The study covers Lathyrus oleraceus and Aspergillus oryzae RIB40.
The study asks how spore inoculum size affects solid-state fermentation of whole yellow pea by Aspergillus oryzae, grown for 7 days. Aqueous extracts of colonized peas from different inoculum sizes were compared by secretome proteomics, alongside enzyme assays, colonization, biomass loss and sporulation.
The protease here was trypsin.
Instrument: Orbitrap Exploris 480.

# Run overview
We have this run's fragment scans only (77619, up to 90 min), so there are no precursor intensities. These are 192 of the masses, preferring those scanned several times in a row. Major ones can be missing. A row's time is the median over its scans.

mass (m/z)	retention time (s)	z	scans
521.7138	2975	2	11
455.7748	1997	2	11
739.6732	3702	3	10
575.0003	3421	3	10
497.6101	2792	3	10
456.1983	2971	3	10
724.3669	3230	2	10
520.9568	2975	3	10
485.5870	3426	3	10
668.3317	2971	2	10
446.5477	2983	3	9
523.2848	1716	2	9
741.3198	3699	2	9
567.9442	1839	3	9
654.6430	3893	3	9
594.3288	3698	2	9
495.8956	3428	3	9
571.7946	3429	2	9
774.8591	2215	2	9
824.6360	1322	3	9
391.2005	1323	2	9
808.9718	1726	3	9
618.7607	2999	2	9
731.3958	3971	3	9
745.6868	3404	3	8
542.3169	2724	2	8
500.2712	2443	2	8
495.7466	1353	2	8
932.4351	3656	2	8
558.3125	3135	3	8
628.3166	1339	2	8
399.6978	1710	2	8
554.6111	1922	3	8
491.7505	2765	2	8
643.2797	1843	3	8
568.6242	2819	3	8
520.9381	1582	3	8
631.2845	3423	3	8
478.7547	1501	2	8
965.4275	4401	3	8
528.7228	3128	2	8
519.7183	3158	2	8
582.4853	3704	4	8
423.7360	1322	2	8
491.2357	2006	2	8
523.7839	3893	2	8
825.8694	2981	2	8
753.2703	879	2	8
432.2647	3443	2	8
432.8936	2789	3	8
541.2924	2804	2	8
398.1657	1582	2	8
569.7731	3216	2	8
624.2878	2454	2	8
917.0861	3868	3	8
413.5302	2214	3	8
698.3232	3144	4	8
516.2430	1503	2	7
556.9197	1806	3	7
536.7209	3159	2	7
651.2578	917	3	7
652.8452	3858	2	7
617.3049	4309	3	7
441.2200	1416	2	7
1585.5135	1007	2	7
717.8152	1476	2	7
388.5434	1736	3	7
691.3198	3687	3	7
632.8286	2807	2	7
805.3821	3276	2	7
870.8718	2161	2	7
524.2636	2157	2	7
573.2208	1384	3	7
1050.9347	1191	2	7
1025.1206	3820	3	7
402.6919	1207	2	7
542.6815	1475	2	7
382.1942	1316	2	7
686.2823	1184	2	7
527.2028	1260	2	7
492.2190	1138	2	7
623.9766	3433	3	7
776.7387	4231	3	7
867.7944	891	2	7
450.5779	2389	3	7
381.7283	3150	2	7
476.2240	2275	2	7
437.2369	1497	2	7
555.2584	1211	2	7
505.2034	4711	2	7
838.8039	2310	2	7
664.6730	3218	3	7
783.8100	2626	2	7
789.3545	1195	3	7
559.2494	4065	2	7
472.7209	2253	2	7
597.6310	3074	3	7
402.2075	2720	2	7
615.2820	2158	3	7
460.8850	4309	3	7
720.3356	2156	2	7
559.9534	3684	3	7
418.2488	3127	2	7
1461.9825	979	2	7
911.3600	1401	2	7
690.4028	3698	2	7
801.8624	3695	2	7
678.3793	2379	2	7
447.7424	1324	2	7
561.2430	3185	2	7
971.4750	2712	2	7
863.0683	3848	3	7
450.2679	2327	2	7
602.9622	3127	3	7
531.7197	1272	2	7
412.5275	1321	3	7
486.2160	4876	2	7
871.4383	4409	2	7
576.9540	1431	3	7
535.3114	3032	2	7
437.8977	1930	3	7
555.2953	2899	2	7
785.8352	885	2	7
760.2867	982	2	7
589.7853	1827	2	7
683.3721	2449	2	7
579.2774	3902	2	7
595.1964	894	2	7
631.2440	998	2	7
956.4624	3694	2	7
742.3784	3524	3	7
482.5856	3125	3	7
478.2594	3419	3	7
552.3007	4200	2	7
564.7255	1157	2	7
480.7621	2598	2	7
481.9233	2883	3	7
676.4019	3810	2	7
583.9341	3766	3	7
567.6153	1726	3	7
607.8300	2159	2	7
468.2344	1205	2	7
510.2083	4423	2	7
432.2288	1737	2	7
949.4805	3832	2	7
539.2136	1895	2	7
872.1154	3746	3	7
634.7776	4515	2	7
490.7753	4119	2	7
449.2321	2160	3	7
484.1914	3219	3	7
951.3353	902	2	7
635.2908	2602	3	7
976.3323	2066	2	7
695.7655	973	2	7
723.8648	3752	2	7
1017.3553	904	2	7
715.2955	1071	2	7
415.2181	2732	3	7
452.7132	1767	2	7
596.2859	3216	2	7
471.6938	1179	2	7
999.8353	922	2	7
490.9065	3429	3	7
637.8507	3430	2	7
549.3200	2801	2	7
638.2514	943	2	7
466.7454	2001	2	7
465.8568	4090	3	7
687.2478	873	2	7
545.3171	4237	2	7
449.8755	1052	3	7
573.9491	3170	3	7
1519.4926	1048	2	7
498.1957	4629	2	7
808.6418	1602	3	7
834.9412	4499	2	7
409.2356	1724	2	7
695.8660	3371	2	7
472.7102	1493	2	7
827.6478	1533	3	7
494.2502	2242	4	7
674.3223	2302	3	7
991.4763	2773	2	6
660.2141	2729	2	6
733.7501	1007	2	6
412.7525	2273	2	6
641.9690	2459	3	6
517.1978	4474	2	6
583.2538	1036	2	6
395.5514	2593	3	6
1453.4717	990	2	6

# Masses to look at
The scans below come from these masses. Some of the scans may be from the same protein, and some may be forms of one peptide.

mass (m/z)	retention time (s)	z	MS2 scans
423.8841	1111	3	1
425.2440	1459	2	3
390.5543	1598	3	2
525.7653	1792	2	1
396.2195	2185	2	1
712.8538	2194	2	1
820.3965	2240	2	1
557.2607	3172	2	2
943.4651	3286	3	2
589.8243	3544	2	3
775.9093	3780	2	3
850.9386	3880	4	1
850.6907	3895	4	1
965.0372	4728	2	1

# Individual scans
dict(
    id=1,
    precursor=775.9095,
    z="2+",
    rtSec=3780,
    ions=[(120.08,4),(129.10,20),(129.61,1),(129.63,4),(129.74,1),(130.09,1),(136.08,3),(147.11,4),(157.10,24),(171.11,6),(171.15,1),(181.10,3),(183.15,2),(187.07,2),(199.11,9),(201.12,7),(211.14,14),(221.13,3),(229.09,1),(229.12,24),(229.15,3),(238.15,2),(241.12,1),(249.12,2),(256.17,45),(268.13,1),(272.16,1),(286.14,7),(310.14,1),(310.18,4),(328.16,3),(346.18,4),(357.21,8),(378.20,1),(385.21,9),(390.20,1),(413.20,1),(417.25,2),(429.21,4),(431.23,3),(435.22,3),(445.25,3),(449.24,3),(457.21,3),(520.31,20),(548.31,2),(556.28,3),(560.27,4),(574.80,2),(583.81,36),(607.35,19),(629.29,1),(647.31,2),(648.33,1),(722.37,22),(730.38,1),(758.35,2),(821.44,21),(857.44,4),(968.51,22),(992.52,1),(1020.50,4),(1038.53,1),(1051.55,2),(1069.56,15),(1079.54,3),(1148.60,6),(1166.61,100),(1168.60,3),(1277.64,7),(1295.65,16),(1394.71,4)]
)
Fragment annotation: imm F at 120.08 | a(2) at 129.10 | y(1)-NH3 at 130.09 | imm Y at 136.08 | y(1) at 147.11 | b(2) at 157.10 | internal-PT-CO at 171.11 | internal-PT-H2O at 181.10 | internal-PL-CO at 183.15 | internal-PT at 199.11 | internal-VE-CO at 201.12 | internal-PL at 211.14 | internal-TF-CO at 221.13 | internal-VE at 229.12 | b(3)-H2O at 238.15 | internal-TF at 249.12 | b(3) at 256.17 | y(2) at 310.18 | internal-PTF-H2O at 328.16 | internal-PTF at 346.18 | a(4) at 357.21 | b(4) at 385.21 | internal-DSPL at 413.20 | internal-PTFV at 445.25 | y(4) at 520.31 | internal-PTFVD at 560.27 | y(10)-H2O(2+) at 574.80 | y(10)(2+) at 583.81 | y(5) at 607.35 | y(11)(2+) at 648.33 | y(6) at 722.37 | b(7) at 730.38 | y(7) at 821.44 | y(8) at 968.51 | y(9)-H2O at 1051.55 | y(9) at 1069.56 | y(10)-H2O at 1148.60 | y(10) at 1166.61 | y(11)-H2O at 1277.64 | y(11) at 1295.65 | y(12) at 1394.71
Top hit: GVVEPTFVDSPLYK
Reliability: 99%

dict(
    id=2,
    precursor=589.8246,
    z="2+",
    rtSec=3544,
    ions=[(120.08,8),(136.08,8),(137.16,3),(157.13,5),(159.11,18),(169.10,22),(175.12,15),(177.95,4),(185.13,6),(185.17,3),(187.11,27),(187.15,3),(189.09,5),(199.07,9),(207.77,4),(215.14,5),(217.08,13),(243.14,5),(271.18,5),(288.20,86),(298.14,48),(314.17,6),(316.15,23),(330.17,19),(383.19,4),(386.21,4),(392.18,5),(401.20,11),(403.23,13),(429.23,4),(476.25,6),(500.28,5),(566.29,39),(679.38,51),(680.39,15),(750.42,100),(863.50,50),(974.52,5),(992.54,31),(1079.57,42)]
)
Fragment annotation: imm Y at 136.08 | internal-LA-CO at 157.13 | a(2) at 159.11 | b(2)-H2O at 169.10 | y(1) at 175.12 | internal-LA at 185.13 | b(2) at 187.11 | internal-SE-CO at 189.09 | internal-SE-H2O at 199.07 | internal-EL-CO at 215.14 | internal-SE at 217.08 | internal-EL at 243.14 | y(2)-NH3 at 271.18 | y(2) at 288.20 | b(3)-H2O at 298.14 | internal-ELA at 314.17 | b(3) at 316.15 | internal-SEL at 330.17 | y(3)-NH3 at 386.21 | internal-LYD at 392.18 | internal-SELA at 401.20 | y(3) at 403.23 | b(4) at 429.23 | b(5) at 500.28 | y(4) at 566.29 | y(5) at 679.38 | y(6) at 750.42 | y(7) at 863.50 | y(8)-H2O at 974.52 | y(8) at 992.54 | y(9) at 1079.57
Top hit: VSELALYDIR
Reliability: 99%

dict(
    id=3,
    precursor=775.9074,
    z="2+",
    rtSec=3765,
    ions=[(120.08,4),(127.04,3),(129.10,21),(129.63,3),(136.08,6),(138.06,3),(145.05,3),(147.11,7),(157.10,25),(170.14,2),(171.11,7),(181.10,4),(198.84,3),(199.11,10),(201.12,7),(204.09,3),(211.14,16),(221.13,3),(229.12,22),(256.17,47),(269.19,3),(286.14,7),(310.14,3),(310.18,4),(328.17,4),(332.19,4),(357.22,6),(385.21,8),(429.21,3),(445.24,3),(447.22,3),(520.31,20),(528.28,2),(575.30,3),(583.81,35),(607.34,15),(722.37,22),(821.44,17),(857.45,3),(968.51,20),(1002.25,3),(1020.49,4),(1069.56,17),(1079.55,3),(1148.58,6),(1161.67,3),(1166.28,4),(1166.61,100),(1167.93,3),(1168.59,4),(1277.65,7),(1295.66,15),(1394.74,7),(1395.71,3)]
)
Same precursor as scan 1 and at about the same time. The peaks in common include that scan's y(5), y(6), y(7), y(8), y(9), y(10), y(10)(2+) and y(11).
Fragment annotation: imm F at 120.08 | a(2) at 129.10 | imm Y at 136.08 | y(1) at 147.11 | b(2) at 157.10 | internal-PT-CO at 171.11 | internal-PT-H2O at 181.10 | internal-PT at 199.11 | internal-VE-CO at 201.12 | internal-PL at 211.14 | internal-VE at 229.12 | b(3) at 256.17 | y(2) at 310.18 | a(4) at 357.22 | b(4) at 385.21 | internal-PTFV at 445.24 | y(4) at 520.31 | y(10)(2+) at 583.81 | y(5) at 607.34 | y(6) at 722.37 | y(7) at 821.44 | y(8) at 968.51 | y(9) at 1069.56 | y(10) at 1166.61 | y(11)-H2O at 1277.65 | y(11) at 1295.66
Top hit: GVVEPTFVDSPLYK
Reliability: 99%

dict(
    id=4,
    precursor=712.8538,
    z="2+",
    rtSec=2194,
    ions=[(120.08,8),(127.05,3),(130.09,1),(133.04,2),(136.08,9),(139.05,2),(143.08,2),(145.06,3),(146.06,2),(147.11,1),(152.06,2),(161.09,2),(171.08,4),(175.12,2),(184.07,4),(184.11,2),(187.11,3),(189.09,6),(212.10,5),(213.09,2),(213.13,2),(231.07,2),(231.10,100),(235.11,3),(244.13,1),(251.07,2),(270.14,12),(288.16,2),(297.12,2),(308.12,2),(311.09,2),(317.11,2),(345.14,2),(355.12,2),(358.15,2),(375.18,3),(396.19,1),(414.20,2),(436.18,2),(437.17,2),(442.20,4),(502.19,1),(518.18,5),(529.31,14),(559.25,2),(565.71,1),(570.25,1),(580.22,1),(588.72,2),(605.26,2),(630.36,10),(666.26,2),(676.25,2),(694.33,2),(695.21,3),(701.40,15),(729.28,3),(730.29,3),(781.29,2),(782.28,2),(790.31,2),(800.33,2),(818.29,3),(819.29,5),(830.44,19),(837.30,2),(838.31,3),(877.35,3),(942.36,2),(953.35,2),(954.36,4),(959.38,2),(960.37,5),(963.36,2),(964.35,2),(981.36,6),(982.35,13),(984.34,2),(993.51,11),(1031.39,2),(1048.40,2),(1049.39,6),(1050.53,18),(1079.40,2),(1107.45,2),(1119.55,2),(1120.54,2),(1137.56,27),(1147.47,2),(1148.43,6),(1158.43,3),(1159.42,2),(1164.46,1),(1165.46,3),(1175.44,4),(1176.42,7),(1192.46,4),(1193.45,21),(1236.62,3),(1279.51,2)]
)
Fragment annotation: imm Y at 136.08 | a(2) at 161.09 | b(2)-H2O at 171.08 | y(1) at 175.12 | b(2) at 189.09 | internal-VSG at 244.13 | b(3)-H2O at 270.14 | b(3) at 288.16 | internal-SGY at 308.12 | b(4) at 375.18 | b(5)-H2O at 414.20 | y(5) at 529.31 | y(6) at 630.36 | y(7) at 701.40 | y(8) at 830.44 | y(9) at 993.51 | y(10) at 1050.53 | y(11)-H2O at 1119.55 | y(11)-NH3 at 1120.54 | y(11) at 1137.56 | y(12) at 1236.62
Top hit: STVSGYEATPSGLR
Reliability: 99%

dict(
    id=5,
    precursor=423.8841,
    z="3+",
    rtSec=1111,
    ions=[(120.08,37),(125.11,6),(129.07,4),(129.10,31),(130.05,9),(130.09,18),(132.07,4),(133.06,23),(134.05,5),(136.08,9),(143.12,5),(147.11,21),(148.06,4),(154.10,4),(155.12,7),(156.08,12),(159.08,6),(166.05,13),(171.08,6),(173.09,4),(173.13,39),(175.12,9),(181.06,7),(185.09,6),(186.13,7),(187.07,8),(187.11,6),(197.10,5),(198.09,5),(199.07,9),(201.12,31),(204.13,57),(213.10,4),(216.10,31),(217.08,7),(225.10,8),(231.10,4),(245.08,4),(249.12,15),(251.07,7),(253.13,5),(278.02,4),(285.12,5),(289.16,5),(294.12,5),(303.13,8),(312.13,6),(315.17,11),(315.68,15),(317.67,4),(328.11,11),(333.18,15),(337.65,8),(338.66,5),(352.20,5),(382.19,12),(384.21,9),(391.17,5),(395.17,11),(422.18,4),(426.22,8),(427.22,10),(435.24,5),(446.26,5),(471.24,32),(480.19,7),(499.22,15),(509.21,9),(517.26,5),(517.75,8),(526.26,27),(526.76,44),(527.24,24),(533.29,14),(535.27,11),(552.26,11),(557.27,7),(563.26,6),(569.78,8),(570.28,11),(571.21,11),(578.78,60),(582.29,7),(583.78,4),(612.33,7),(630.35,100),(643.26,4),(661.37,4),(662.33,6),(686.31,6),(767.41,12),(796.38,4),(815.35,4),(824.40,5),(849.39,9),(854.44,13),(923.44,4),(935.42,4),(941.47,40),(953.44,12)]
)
Fragment annotation: y(1)-H2O at 129.10 | y(1)-NH3 at 130.09 | y(1) at 147.11 | internal-EG-CO at 159.08 | a(2) at 173.13 | internal-PS at 185.09 | y(2)-H2O at 186.13 | internal-EG at 187.07 | y(2)-NH3 at 187.11 | internal-SH-CO at 197.10 | internal-SQ-H2O at 198.09 | b(2) at 201.12 | y(2) at 204.13 | internal-SQ at 216.10 | internal-SH at 225.10 | internal-SQS-H2O at 285.12 | internal-SSH-H2O at 294.12 | internal-SQS at 303.13 | internal-SSH at 312.13 | y(3)-H2O at 315.17 | y(6)(2+) at 315.68 | y(3) at 333.18 | y(7)(2+) at 384.21 | internal-PSIE at 427.22 | internal-HPSI at 435.24 | y(4) at 446.26 | y(9)(2+) at 471.24 | y(10)-H2O(2+) at 526.26 | y(10)-NH3(2+) at 526.76 | y(5) at 533.29 | y(10)(2+) at 535.27 | y(11)-H2O(2+) at 569.78 | y(11)-H2O(2+) isotope at 570.28 | y(11)(2+) at 578.78 | y(6)-H2O at 612.33 | y(6) at 630.35 | y(7) at 767.41 | b(8) at 824.40 | y(8) at 854.44 | y(9) at 941.47
Top hit: LSQSSHPSIEGK
Reliability: 99%

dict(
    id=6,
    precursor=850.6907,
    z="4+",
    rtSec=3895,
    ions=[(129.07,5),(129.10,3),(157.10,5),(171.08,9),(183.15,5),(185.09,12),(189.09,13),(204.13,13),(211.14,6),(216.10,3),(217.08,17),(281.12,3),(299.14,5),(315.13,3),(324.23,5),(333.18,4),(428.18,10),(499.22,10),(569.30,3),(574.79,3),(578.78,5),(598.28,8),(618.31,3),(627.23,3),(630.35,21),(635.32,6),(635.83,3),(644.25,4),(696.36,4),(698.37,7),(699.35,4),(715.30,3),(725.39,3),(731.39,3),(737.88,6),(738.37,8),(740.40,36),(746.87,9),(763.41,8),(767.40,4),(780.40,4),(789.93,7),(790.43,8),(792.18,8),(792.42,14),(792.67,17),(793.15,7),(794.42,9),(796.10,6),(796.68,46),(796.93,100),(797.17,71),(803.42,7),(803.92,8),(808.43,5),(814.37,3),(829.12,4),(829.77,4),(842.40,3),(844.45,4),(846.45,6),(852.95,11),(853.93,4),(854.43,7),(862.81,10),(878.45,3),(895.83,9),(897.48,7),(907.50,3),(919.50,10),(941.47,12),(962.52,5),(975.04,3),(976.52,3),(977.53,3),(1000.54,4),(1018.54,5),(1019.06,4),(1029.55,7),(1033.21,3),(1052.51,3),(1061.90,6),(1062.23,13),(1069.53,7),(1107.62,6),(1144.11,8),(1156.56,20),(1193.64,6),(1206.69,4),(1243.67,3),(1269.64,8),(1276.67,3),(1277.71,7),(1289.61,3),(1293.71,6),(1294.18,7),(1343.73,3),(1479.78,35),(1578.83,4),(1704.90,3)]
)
Relative to scan 5, this peptide measures about 2130.10 Da heavier. The peaks in common include scan 5's y(2), y(3), y(6), y(7), y(8), y(9) and y(11)(2+).
Fragment annotation: y(1)-H2O at 129.10 | a(2) at 189.09 | y(2) at 204.13 | b(2) at 217.08 | internal-PSN-H2O at 281.12 | internal-PSN at 299.14 | internal-NEA at 315.13 | internal-PLL at 324.23 | y(3) at 333.18 | internal-PSNE at 428.18 | internal-PSNEA at 499.22 | y(11)(2+) at 578.78 | internal-PSNEAV at 598.28 | b(6)-NH3 at 627.23 | y(6) at 630.35 | y(12)(2+) at 635.32 | b(6) at 644.25 | b(7) at 715.30 | y(14)-H2O(2+) at 731.39 | y(14)(2+) at 740.40 | y(7) at 767.40 | y(15)(2+) at 789.93 | y(15)(2+) isotope at 790.43 | y(24)(3+) at 796.10 | y(32)(4+) at 796.68 | y(32)(4+) isotope at 796.93 | y(32)(4+) 2nd isotope at 797.17 | b(8) at 814.37 | y(25)(3+) at 829.12 | parent-NH3(4+) at 846.45 | y(8) at 854.43 | y(26)(3+) at 862.81 | y(27)(3+) at 895.83 | y(28)(3+) at 919.50 | y(9) at 941.47 | y(29)(3+) at 962.52 | y(19)(2+) at 975.04 | y(30)(3+) at 1000.54 | y(20)(2+) at 1018.54 | y(31)(3+) at 1029.55 | y(10)-NH3 at 1052.51 | y(32)(3+) at 1061.90 | y(32)(3+) isotope at 1062.23 | y(10) at 1069.53 | y(23)(2+) at 1144.11 | y(11) at 1156.56 | y(24)(2+) at 1193.64 | y(12) at 1269.64 | y(26)(2+) at 1293.71 | y(14) at 1479.78 | y(15) at 1578.83
Top hit: TDPSNEAVTVVGGHSGVTIVPLLSQSSHPSIEGK
Reliability: 99%

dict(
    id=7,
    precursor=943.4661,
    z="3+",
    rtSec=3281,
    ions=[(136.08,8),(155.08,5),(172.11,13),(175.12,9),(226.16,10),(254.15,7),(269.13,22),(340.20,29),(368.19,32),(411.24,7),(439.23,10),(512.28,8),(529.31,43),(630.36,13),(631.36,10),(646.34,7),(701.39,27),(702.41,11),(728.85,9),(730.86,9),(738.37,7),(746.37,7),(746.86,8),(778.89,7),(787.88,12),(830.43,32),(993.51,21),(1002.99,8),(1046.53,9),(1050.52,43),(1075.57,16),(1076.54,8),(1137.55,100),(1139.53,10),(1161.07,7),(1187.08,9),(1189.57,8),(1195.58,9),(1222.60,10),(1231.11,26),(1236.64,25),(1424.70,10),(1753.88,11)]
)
Relative to scan 4, this peptide measures about 1403.68 Da heavier. The peaks in common include that scan's y(5), y(6), y(7), y(8), y(9), y(10), y(11) and y(12).
Fragment annotation: imm Y at 136.08 | internal-GP at 155.08 | y(1) at 175.12 | internal-PGV at 254.15 | b(4) at 269.13 | a(5) at 340.20 | b(5) at 368.19 | b(6) at 439.23 | y(5)-NH3 at 512.28 | y(5) at 529.31 | y(6) at 630.36 | y(7) at 701.39 | b(9) at 738.37 | b(16)(2+) at 746.37 | b(16)(2+) isotope at 746.86 | b(17)-H2O(2+) at 787.88 | y(8) at 830.43 | y(9) at 993.51 | y(10) at 1050.52 | b(12) at 1075.57 | y(11) at 1137.55 | y(23)-NH3(2+) at 1187.08 | b(13) at 1189.57 | y(23)(2+) at 1195.58 | y(24)-NH3(2+) at 1222.60 | y(24)(2+) at 1231.11 | y(12) at 1236.64 | y(14) at 1424.70
Top hit: GGPGVAADLSHINTNSTVSGYEATPSGLR
Reliability: 99%

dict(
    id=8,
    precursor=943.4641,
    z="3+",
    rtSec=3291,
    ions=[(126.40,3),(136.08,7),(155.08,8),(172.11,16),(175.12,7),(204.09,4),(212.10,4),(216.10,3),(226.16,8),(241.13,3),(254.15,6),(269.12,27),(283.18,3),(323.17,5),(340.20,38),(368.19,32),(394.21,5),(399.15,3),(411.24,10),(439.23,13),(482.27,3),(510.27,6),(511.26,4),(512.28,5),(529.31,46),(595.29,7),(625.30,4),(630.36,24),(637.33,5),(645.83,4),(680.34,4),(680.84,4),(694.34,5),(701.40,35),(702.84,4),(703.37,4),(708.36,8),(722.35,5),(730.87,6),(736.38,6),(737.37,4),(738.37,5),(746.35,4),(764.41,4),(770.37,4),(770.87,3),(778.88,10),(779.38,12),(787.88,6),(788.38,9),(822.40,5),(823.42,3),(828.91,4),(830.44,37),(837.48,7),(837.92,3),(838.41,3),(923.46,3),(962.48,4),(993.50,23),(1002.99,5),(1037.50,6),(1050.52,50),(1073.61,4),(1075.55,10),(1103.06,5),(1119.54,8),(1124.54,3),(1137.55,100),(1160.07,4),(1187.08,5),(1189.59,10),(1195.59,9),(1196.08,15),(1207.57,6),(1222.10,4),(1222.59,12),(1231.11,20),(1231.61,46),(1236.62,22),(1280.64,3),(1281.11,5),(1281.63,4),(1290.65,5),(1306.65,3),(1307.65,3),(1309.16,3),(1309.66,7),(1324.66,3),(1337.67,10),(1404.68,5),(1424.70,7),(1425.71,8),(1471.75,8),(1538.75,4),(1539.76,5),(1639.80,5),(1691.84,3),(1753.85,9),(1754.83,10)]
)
The same precursor as scan 7 and at about the same time. Recurring here: that scan's y(8), y(9), y(10), y(11), y(12), y(14), y(23)(2+) and y(24)(2+).
Fragment annotation: imm Y at 136.08 | internal-GP at 155.08 | y(1) at 175.12 | b(3) at 212.10 | internal-NT at 216.10 | a(4) at 241.13 | internal-PGV at 254.15 | b(4) at 269.12 | a(5) at 340.20 | b(5) at 368.19 | a(6) at 411.24 | b(6) at 439.23 | a(7) at 482.27 | b(7) at 510.27 | y(5)-NH3 at 512.28 | y(5) at 529.31 | b(8) at 625.30 | y(6) at 630.36 | b(14)(2+) at 645.83 | b(15)-NH3(2+) at 694.34 | y(7) at 701.40 | b(15)(2+) at 702.84 | b(16)-H2O(2+) at 737.37 | b(9) at 738.37 | b(16)(2+) at 746.35 | b(17)-H2O(2+) at 787.88 | b(17)-NH3(2+) at 788.38 | y(8) at 830.44 | b(18)-NH3(2+) at 837.92 | b(11) at 962.48 | y(9) at 993.50 | y(20)-NH3(2+) at 1037.50 | y(10) at 1050.52 | b(12) at 1075.55 | y(11)-H2O at 1119.54 | y(11) at 1137.55 | y(22)(2+) at 1160.07 | y(23)-NH3(2+) at 1187.08 | b(13) at 1189.59 | y(23)(2+) at 1195.59 | y(23)(2+) isotope at 1196.08 | y(24)-H2O(2+) at 1222.10 | y(24)-NH3(2+) at 1222.59 | y(24)(2+) at 1231.11 | y(24)(2+) isotope at 1231.61 | y(12) at 1236.62 | y(25)(2+) at 1280.64 | b(14) at 1290.65 | y(26)(2+) at 1309.16 | y(26)(2+) isotope at 1309.66 | y(13) at 1337.67 | b(15) at 1404.68 | y(14) at 1424.70 | y(14) isotope at 1425.71 | y(15) at 1538.75 | y(15) isotope at 1539.76 | y(16) at 1639.80 | b(18) at 1691.84 | y(17) at 1753.85
Top hit: GGPGVAADLSHINTNSTVSGYEATPSGLR
Reliability: 99%

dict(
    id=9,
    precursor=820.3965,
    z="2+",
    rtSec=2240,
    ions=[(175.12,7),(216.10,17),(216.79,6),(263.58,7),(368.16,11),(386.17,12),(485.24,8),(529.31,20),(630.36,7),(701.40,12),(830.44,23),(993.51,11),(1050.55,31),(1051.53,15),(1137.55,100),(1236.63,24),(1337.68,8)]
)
Against scan 4, the neutral mass is about 215.09 Da heavier. The peaks in common include that scan's y(1), y(5), y(6), y(7), y(8), y(9), y(11) and y(12).
Fragment annotation: y(1) at 175.12 | b(2) at 216.10 | b(4)-H2O at 386.17 | b(5)-H2O at 485.24 | y(5) at 529.31 | y(6) at 630.36 | y(7) at 701.40 | y(8) at 830.44 | y(9) at 993.51 | y(11) at 1137.55 | y(12) at 1236.63 | y(13) at 1337.68
Top hit: TNSTVSGYEATPSGLR
Reliability: 99%

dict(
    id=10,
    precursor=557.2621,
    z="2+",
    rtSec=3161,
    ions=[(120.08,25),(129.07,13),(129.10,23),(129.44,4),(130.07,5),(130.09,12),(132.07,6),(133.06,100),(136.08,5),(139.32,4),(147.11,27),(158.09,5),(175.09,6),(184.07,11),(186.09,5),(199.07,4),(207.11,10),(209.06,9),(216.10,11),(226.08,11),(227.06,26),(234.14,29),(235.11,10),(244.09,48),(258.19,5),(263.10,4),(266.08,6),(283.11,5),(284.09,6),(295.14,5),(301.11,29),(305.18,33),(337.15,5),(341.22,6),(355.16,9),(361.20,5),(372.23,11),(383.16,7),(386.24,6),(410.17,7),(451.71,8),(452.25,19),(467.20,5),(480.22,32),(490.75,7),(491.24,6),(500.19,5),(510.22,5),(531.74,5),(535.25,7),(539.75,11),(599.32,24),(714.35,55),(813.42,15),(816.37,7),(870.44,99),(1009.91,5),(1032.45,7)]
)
Fragment annotation: imm F at 120.08 | y(1)-H2O at 129.10 | y(1)-NH3 at 130.09 | y(1) at 147.11 | internal-QG-CO at 158.09 | internal-QG at 186.09 | a(2) at 216.10 | b(2)-H2O at 226.08 | b(2)-NH3 at 227.06 | y(2) at 234.14 | internal-DF-CO at 235.11 | b(2) at 244.09 | internal-DF at 263.10 | b(3)-H2O at 283.11 | b(3)-NH3 at 284.09 | b(3) at 301.11 | y(3) at 305.18 | b(4)-NH3 at 383.16 | internal-DFF at 410.17 | y(4) at 452.25 | y(9)-H2O(2+) at 490.75 | y(9)-NH3(2+) at 491.24 | y(5) at 599.32 | y(6) at 714.35 | y(7) at 813.42 | y(8) at 870.44
Top hit: DQGVDFFASK
Reliability: 99%

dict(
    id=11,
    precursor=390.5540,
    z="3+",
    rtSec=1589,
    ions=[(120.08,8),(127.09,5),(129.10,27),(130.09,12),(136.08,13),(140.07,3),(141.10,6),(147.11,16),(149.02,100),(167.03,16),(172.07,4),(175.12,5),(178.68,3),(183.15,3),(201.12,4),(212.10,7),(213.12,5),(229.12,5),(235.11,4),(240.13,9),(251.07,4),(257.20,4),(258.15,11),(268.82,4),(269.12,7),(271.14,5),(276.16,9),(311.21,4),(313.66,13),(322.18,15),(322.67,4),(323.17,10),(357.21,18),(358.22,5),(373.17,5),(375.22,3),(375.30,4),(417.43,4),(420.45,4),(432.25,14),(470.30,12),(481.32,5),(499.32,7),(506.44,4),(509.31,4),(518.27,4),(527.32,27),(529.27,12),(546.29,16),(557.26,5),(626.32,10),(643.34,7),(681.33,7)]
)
Fragment annotation: y(1)-H2O at 129.10 | y(1)-NH3 at 130.09 | y(1) at 147.11 | y(2)-H2O at 258.15 | internal-GPN at 269.12 | internal-NGV at 271.14 | y(2) at 276.16 | y(6)-NH3(2+) at 313.66 | y(6)(2+) at 322.18 | b(3) at 357.21 | y(3) at 375.22 | y(4) at 432.25 | b(4) at 470.30 | a(5) at 499.32 | b(5)-H2O at 509.31 | b(5) at 527.32 | y(5)-NH3 at 529.27 | y(5) at 546.29 | y(6)-NH3 at 626.32 | y(6) at 643.34
Top hit: KVELGPNGVEK
Reliability: 99%

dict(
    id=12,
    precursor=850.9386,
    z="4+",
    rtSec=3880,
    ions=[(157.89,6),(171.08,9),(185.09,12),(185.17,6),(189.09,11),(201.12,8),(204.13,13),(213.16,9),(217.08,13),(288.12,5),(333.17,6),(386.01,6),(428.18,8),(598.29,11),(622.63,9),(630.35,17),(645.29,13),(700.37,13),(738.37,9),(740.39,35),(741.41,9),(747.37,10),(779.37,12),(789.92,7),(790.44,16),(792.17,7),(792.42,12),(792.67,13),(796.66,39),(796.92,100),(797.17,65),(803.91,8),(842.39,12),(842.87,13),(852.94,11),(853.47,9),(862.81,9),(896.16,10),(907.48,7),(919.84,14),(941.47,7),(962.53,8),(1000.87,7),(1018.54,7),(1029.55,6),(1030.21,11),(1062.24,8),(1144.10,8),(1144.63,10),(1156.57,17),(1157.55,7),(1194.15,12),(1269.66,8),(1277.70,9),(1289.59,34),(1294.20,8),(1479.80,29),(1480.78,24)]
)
Fragment annotation: a(2) at 189.09 | y(2) at 204.13 | b(2) at 217.08 | internal-PSNE at 428.18 | internal-PSNEAV at 598.29 | y(6) at 630.35 | y(14)(2+) at 740.39 | y(15)(2+) at 789.92 | y(26)(3+) at 862.81 | y(9) at 941.47 | y(29)(3+) at 962.53 | y(20)(2+) at 1018.54 | y(31)(3+) at 1029.55 | y(23)(2+) at 1144.10 | y(11) at 1156.57 | y(12) at 1269.66 | y(14) at 1479.80
Top hit: TDPSNEAVTVVGGHSGVTIVPLLSQSSHPSIEGK via the M+1 peak
Reliability: 75%
Competing matches: TDPSN(deam)EAVTVVGGHSGVTIVPLLSQSSHPSIEGK, 10%
Either deamidation, or the instrument picked a heavier isotope.

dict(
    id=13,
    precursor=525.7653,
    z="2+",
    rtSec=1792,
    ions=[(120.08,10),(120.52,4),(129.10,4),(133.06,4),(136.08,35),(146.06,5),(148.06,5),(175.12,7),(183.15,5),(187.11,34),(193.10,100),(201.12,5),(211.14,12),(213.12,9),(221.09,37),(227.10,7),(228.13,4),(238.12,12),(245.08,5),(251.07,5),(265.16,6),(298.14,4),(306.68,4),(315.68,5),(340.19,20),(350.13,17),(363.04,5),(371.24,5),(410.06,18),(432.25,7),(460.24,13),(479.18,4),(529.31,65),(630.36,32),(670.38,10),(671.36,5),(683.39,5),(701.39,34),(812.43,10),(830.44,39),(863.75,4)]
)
Against scan 4, this peptide measures about 374.18 Da lighter. Recurring here: that scan's y(1), y(5), y(6), y(7) and y(8).
Fragment annotation: imm Y at 136.08 | y(1) at 175.12 | a(2) at 193.10 | b(2) at 221.09 | y(5)(2+) at 265.16 | y(6)-H2O(2+) at 306.68 | y(6)(2+) at 315.68 | b(3) at 350.13 | y(4) at 432.25 | y(5) at 529.31 | y(6) at 630.36 | y(7)-H2O at 683.39 | y(7) at 701.39 | y(8)-H2O at 812.43 | y(8) at 830.44
Top hit: GYEATPSGLR
Reliability: 99%

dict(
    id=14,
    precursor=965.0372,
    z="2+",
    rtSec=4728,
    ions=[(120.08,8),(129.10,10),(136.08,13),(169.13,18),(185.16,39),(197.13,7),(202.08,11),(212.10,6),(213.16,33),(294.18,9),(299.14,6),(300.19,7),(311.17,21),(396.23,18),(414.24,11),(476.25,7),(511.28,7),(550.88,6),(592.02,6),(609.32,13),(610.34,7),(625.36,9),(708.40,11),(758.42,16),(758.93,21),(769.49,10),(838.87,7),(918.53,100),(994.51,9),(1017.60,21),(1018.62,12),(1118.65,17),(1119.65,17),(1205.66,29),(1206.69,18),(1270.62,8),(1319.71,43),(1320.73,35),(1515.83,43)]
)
Fragment annotation: imm F at 120.08 | y(1)-H2O at 129.10 | internal-PV-CO at 169.13 | a(2) at 185.16 | internal-PV at 197.13 | internal-SN at 202.08 | internal-NP at 212.10 | b(2) at 213.16 | y(2) at 294.18 | internal-SNP at 299.14 | b(3) at 300.19 | internal-NPV at 311.17 | b(4)-H2O at 396.23 | b(4) at 414.24 | b(5) at 511.28 | y(5) at 609.32 | internal-PIVSEV at 625.36 | y(6) at 708.40 | y(14)(2+) at 758.42 | y(14)(2+) isotope at 758.93 | y(8) at 918.53 | b(10)-NH3 at 994.51 | y(9) at 1017.60 | y(10) at 1118.65 | y(10) isotope at 1119.65 | y(11) at 1205.66 | y(12) at 1319.71 | b(13) at 1320.73 | y(14) at 1515.83
Top hit: VISNPVNSTVPIVSEVFK
Reliability: 99%

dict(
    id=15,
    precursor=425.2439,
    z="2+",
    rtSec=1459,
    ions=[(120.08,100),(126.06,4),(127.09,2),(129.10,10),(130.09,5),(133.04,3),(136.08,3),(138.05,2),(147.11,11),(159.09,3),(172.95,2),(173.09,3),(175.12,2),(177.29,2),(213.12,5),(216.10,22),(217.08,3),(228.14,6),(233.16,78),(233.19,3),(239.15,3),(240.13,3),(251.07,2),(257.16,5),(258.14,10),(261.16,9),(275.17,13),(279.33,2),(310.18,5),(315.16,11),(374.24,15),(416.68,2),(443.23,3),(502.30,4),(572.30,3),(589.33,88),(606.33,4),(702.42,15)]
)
Fragment annotation: imm F at 120.08 | y(1)-H2O at 129.10 | y(1)-NH3 at 130.09 | y(1) at 147.11 | internal-SQ at 216.10 | internal-QV at 228.14 | a(2) at 233.16 | y(2)-H2O at 257.16 | y(2)-NH3 at 258.14 | b(2) at 261.16 | y(2) at 275.17 | internal-SQV at 315.16 | y(3) at 374.24 | internal-SQVQ at 443.23 | y(4) at 502.30 | y(5)-NH3 at 572.30 | y(5) at 589.33 | y(6) at 702.42
Top hit: FISQVQK
Reliability: 99%

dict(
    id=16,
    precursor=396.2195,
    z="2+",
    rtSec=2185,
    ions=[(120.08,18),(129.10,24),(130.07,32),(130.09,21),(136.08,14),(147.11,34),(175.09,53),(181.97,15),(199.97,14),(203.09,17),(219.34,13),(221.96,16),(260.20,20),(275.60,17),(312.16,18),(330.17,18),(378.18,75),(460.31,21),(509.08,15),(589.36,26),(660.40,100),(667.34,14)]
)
Fragment annotation: y(1)-H2O at 129.10 | y(1)-NH3 at 130.09 | y(1) at 147.11 | a(2) at 175.09 | b(2) at 203.09 | y(2) at 260.20 | internal-ESL-H2O at 312.16 | internal-ESL at 330.17 | y(4) at 460.31 | y(5) at 589.36 | y(6) at 660.40
Top hit: MAESLLK
Reliability: 90%

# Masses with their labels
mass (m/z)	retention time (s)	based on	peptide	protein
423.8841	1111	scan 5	LSQSSHPSIEGK	Malate dehydrogenase (Q2USG3)
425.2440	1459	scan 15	FISQVQK	Malate dehydrogenase (Q2USG3)
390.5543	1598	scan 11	KVELGPNGVEK	Malate dehydrogenase (Q2USG3)
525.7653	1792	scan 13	GYEATPSGLR	Malate dehydrogenase (Q2USG3)
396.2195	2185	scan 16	MAESLLK	Malate dehydrogenase (Q2USG3)
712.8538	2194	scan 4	STVSGYEATPSGLR	Malate dehydrogenase (Q2USG3)
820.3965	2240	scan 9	TNSTVSGYEATPSGLR	Malate dehydrogenase (Q2USG3)
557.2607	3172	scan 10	DQGVDFFASK	Malate dehydrogenase (Q2USG3)
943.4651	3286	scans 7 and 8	GGPGVAADLSHINTNSTVSGYEATPSGLR	Malate dehydrogenase (Q2USG3)
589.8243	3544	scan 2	VSELALYDIR	Malate dehydrogenase (Q2USG3)
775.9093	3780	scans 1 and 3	GVVEPTFVDSPLYK	Malate dehydrogenase (Q2USG3)
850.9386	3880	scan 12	TDPSNEAVTVVGGHSGVTIVPLLSQSSHPSIEGK via the M+1 peak (uncertain)	Malate dehydrogenase (Q2USG3)
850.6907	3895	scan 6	TDPSNEAVTVVGGHSGVTIVPLLSQSSHPSIEGK	Malate dehydrogenase (Q2USG3)
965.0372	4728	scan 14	VISNPVNSTVPIVSEVFK	Malate dehydrogenase (Q2USG3)

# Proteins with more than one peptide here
- Scans 1, 2, 3, 4, 5, 6, 7, 8, 9, 10, 11, 12, 13, 14, 15 and 16: 13 peptides of Malate dehydrogenase (AO090005000438, Q2USG3). These scans cover residues 49-87, 139-156, 180-220, 257-263 and 270-303 of its 340 residues.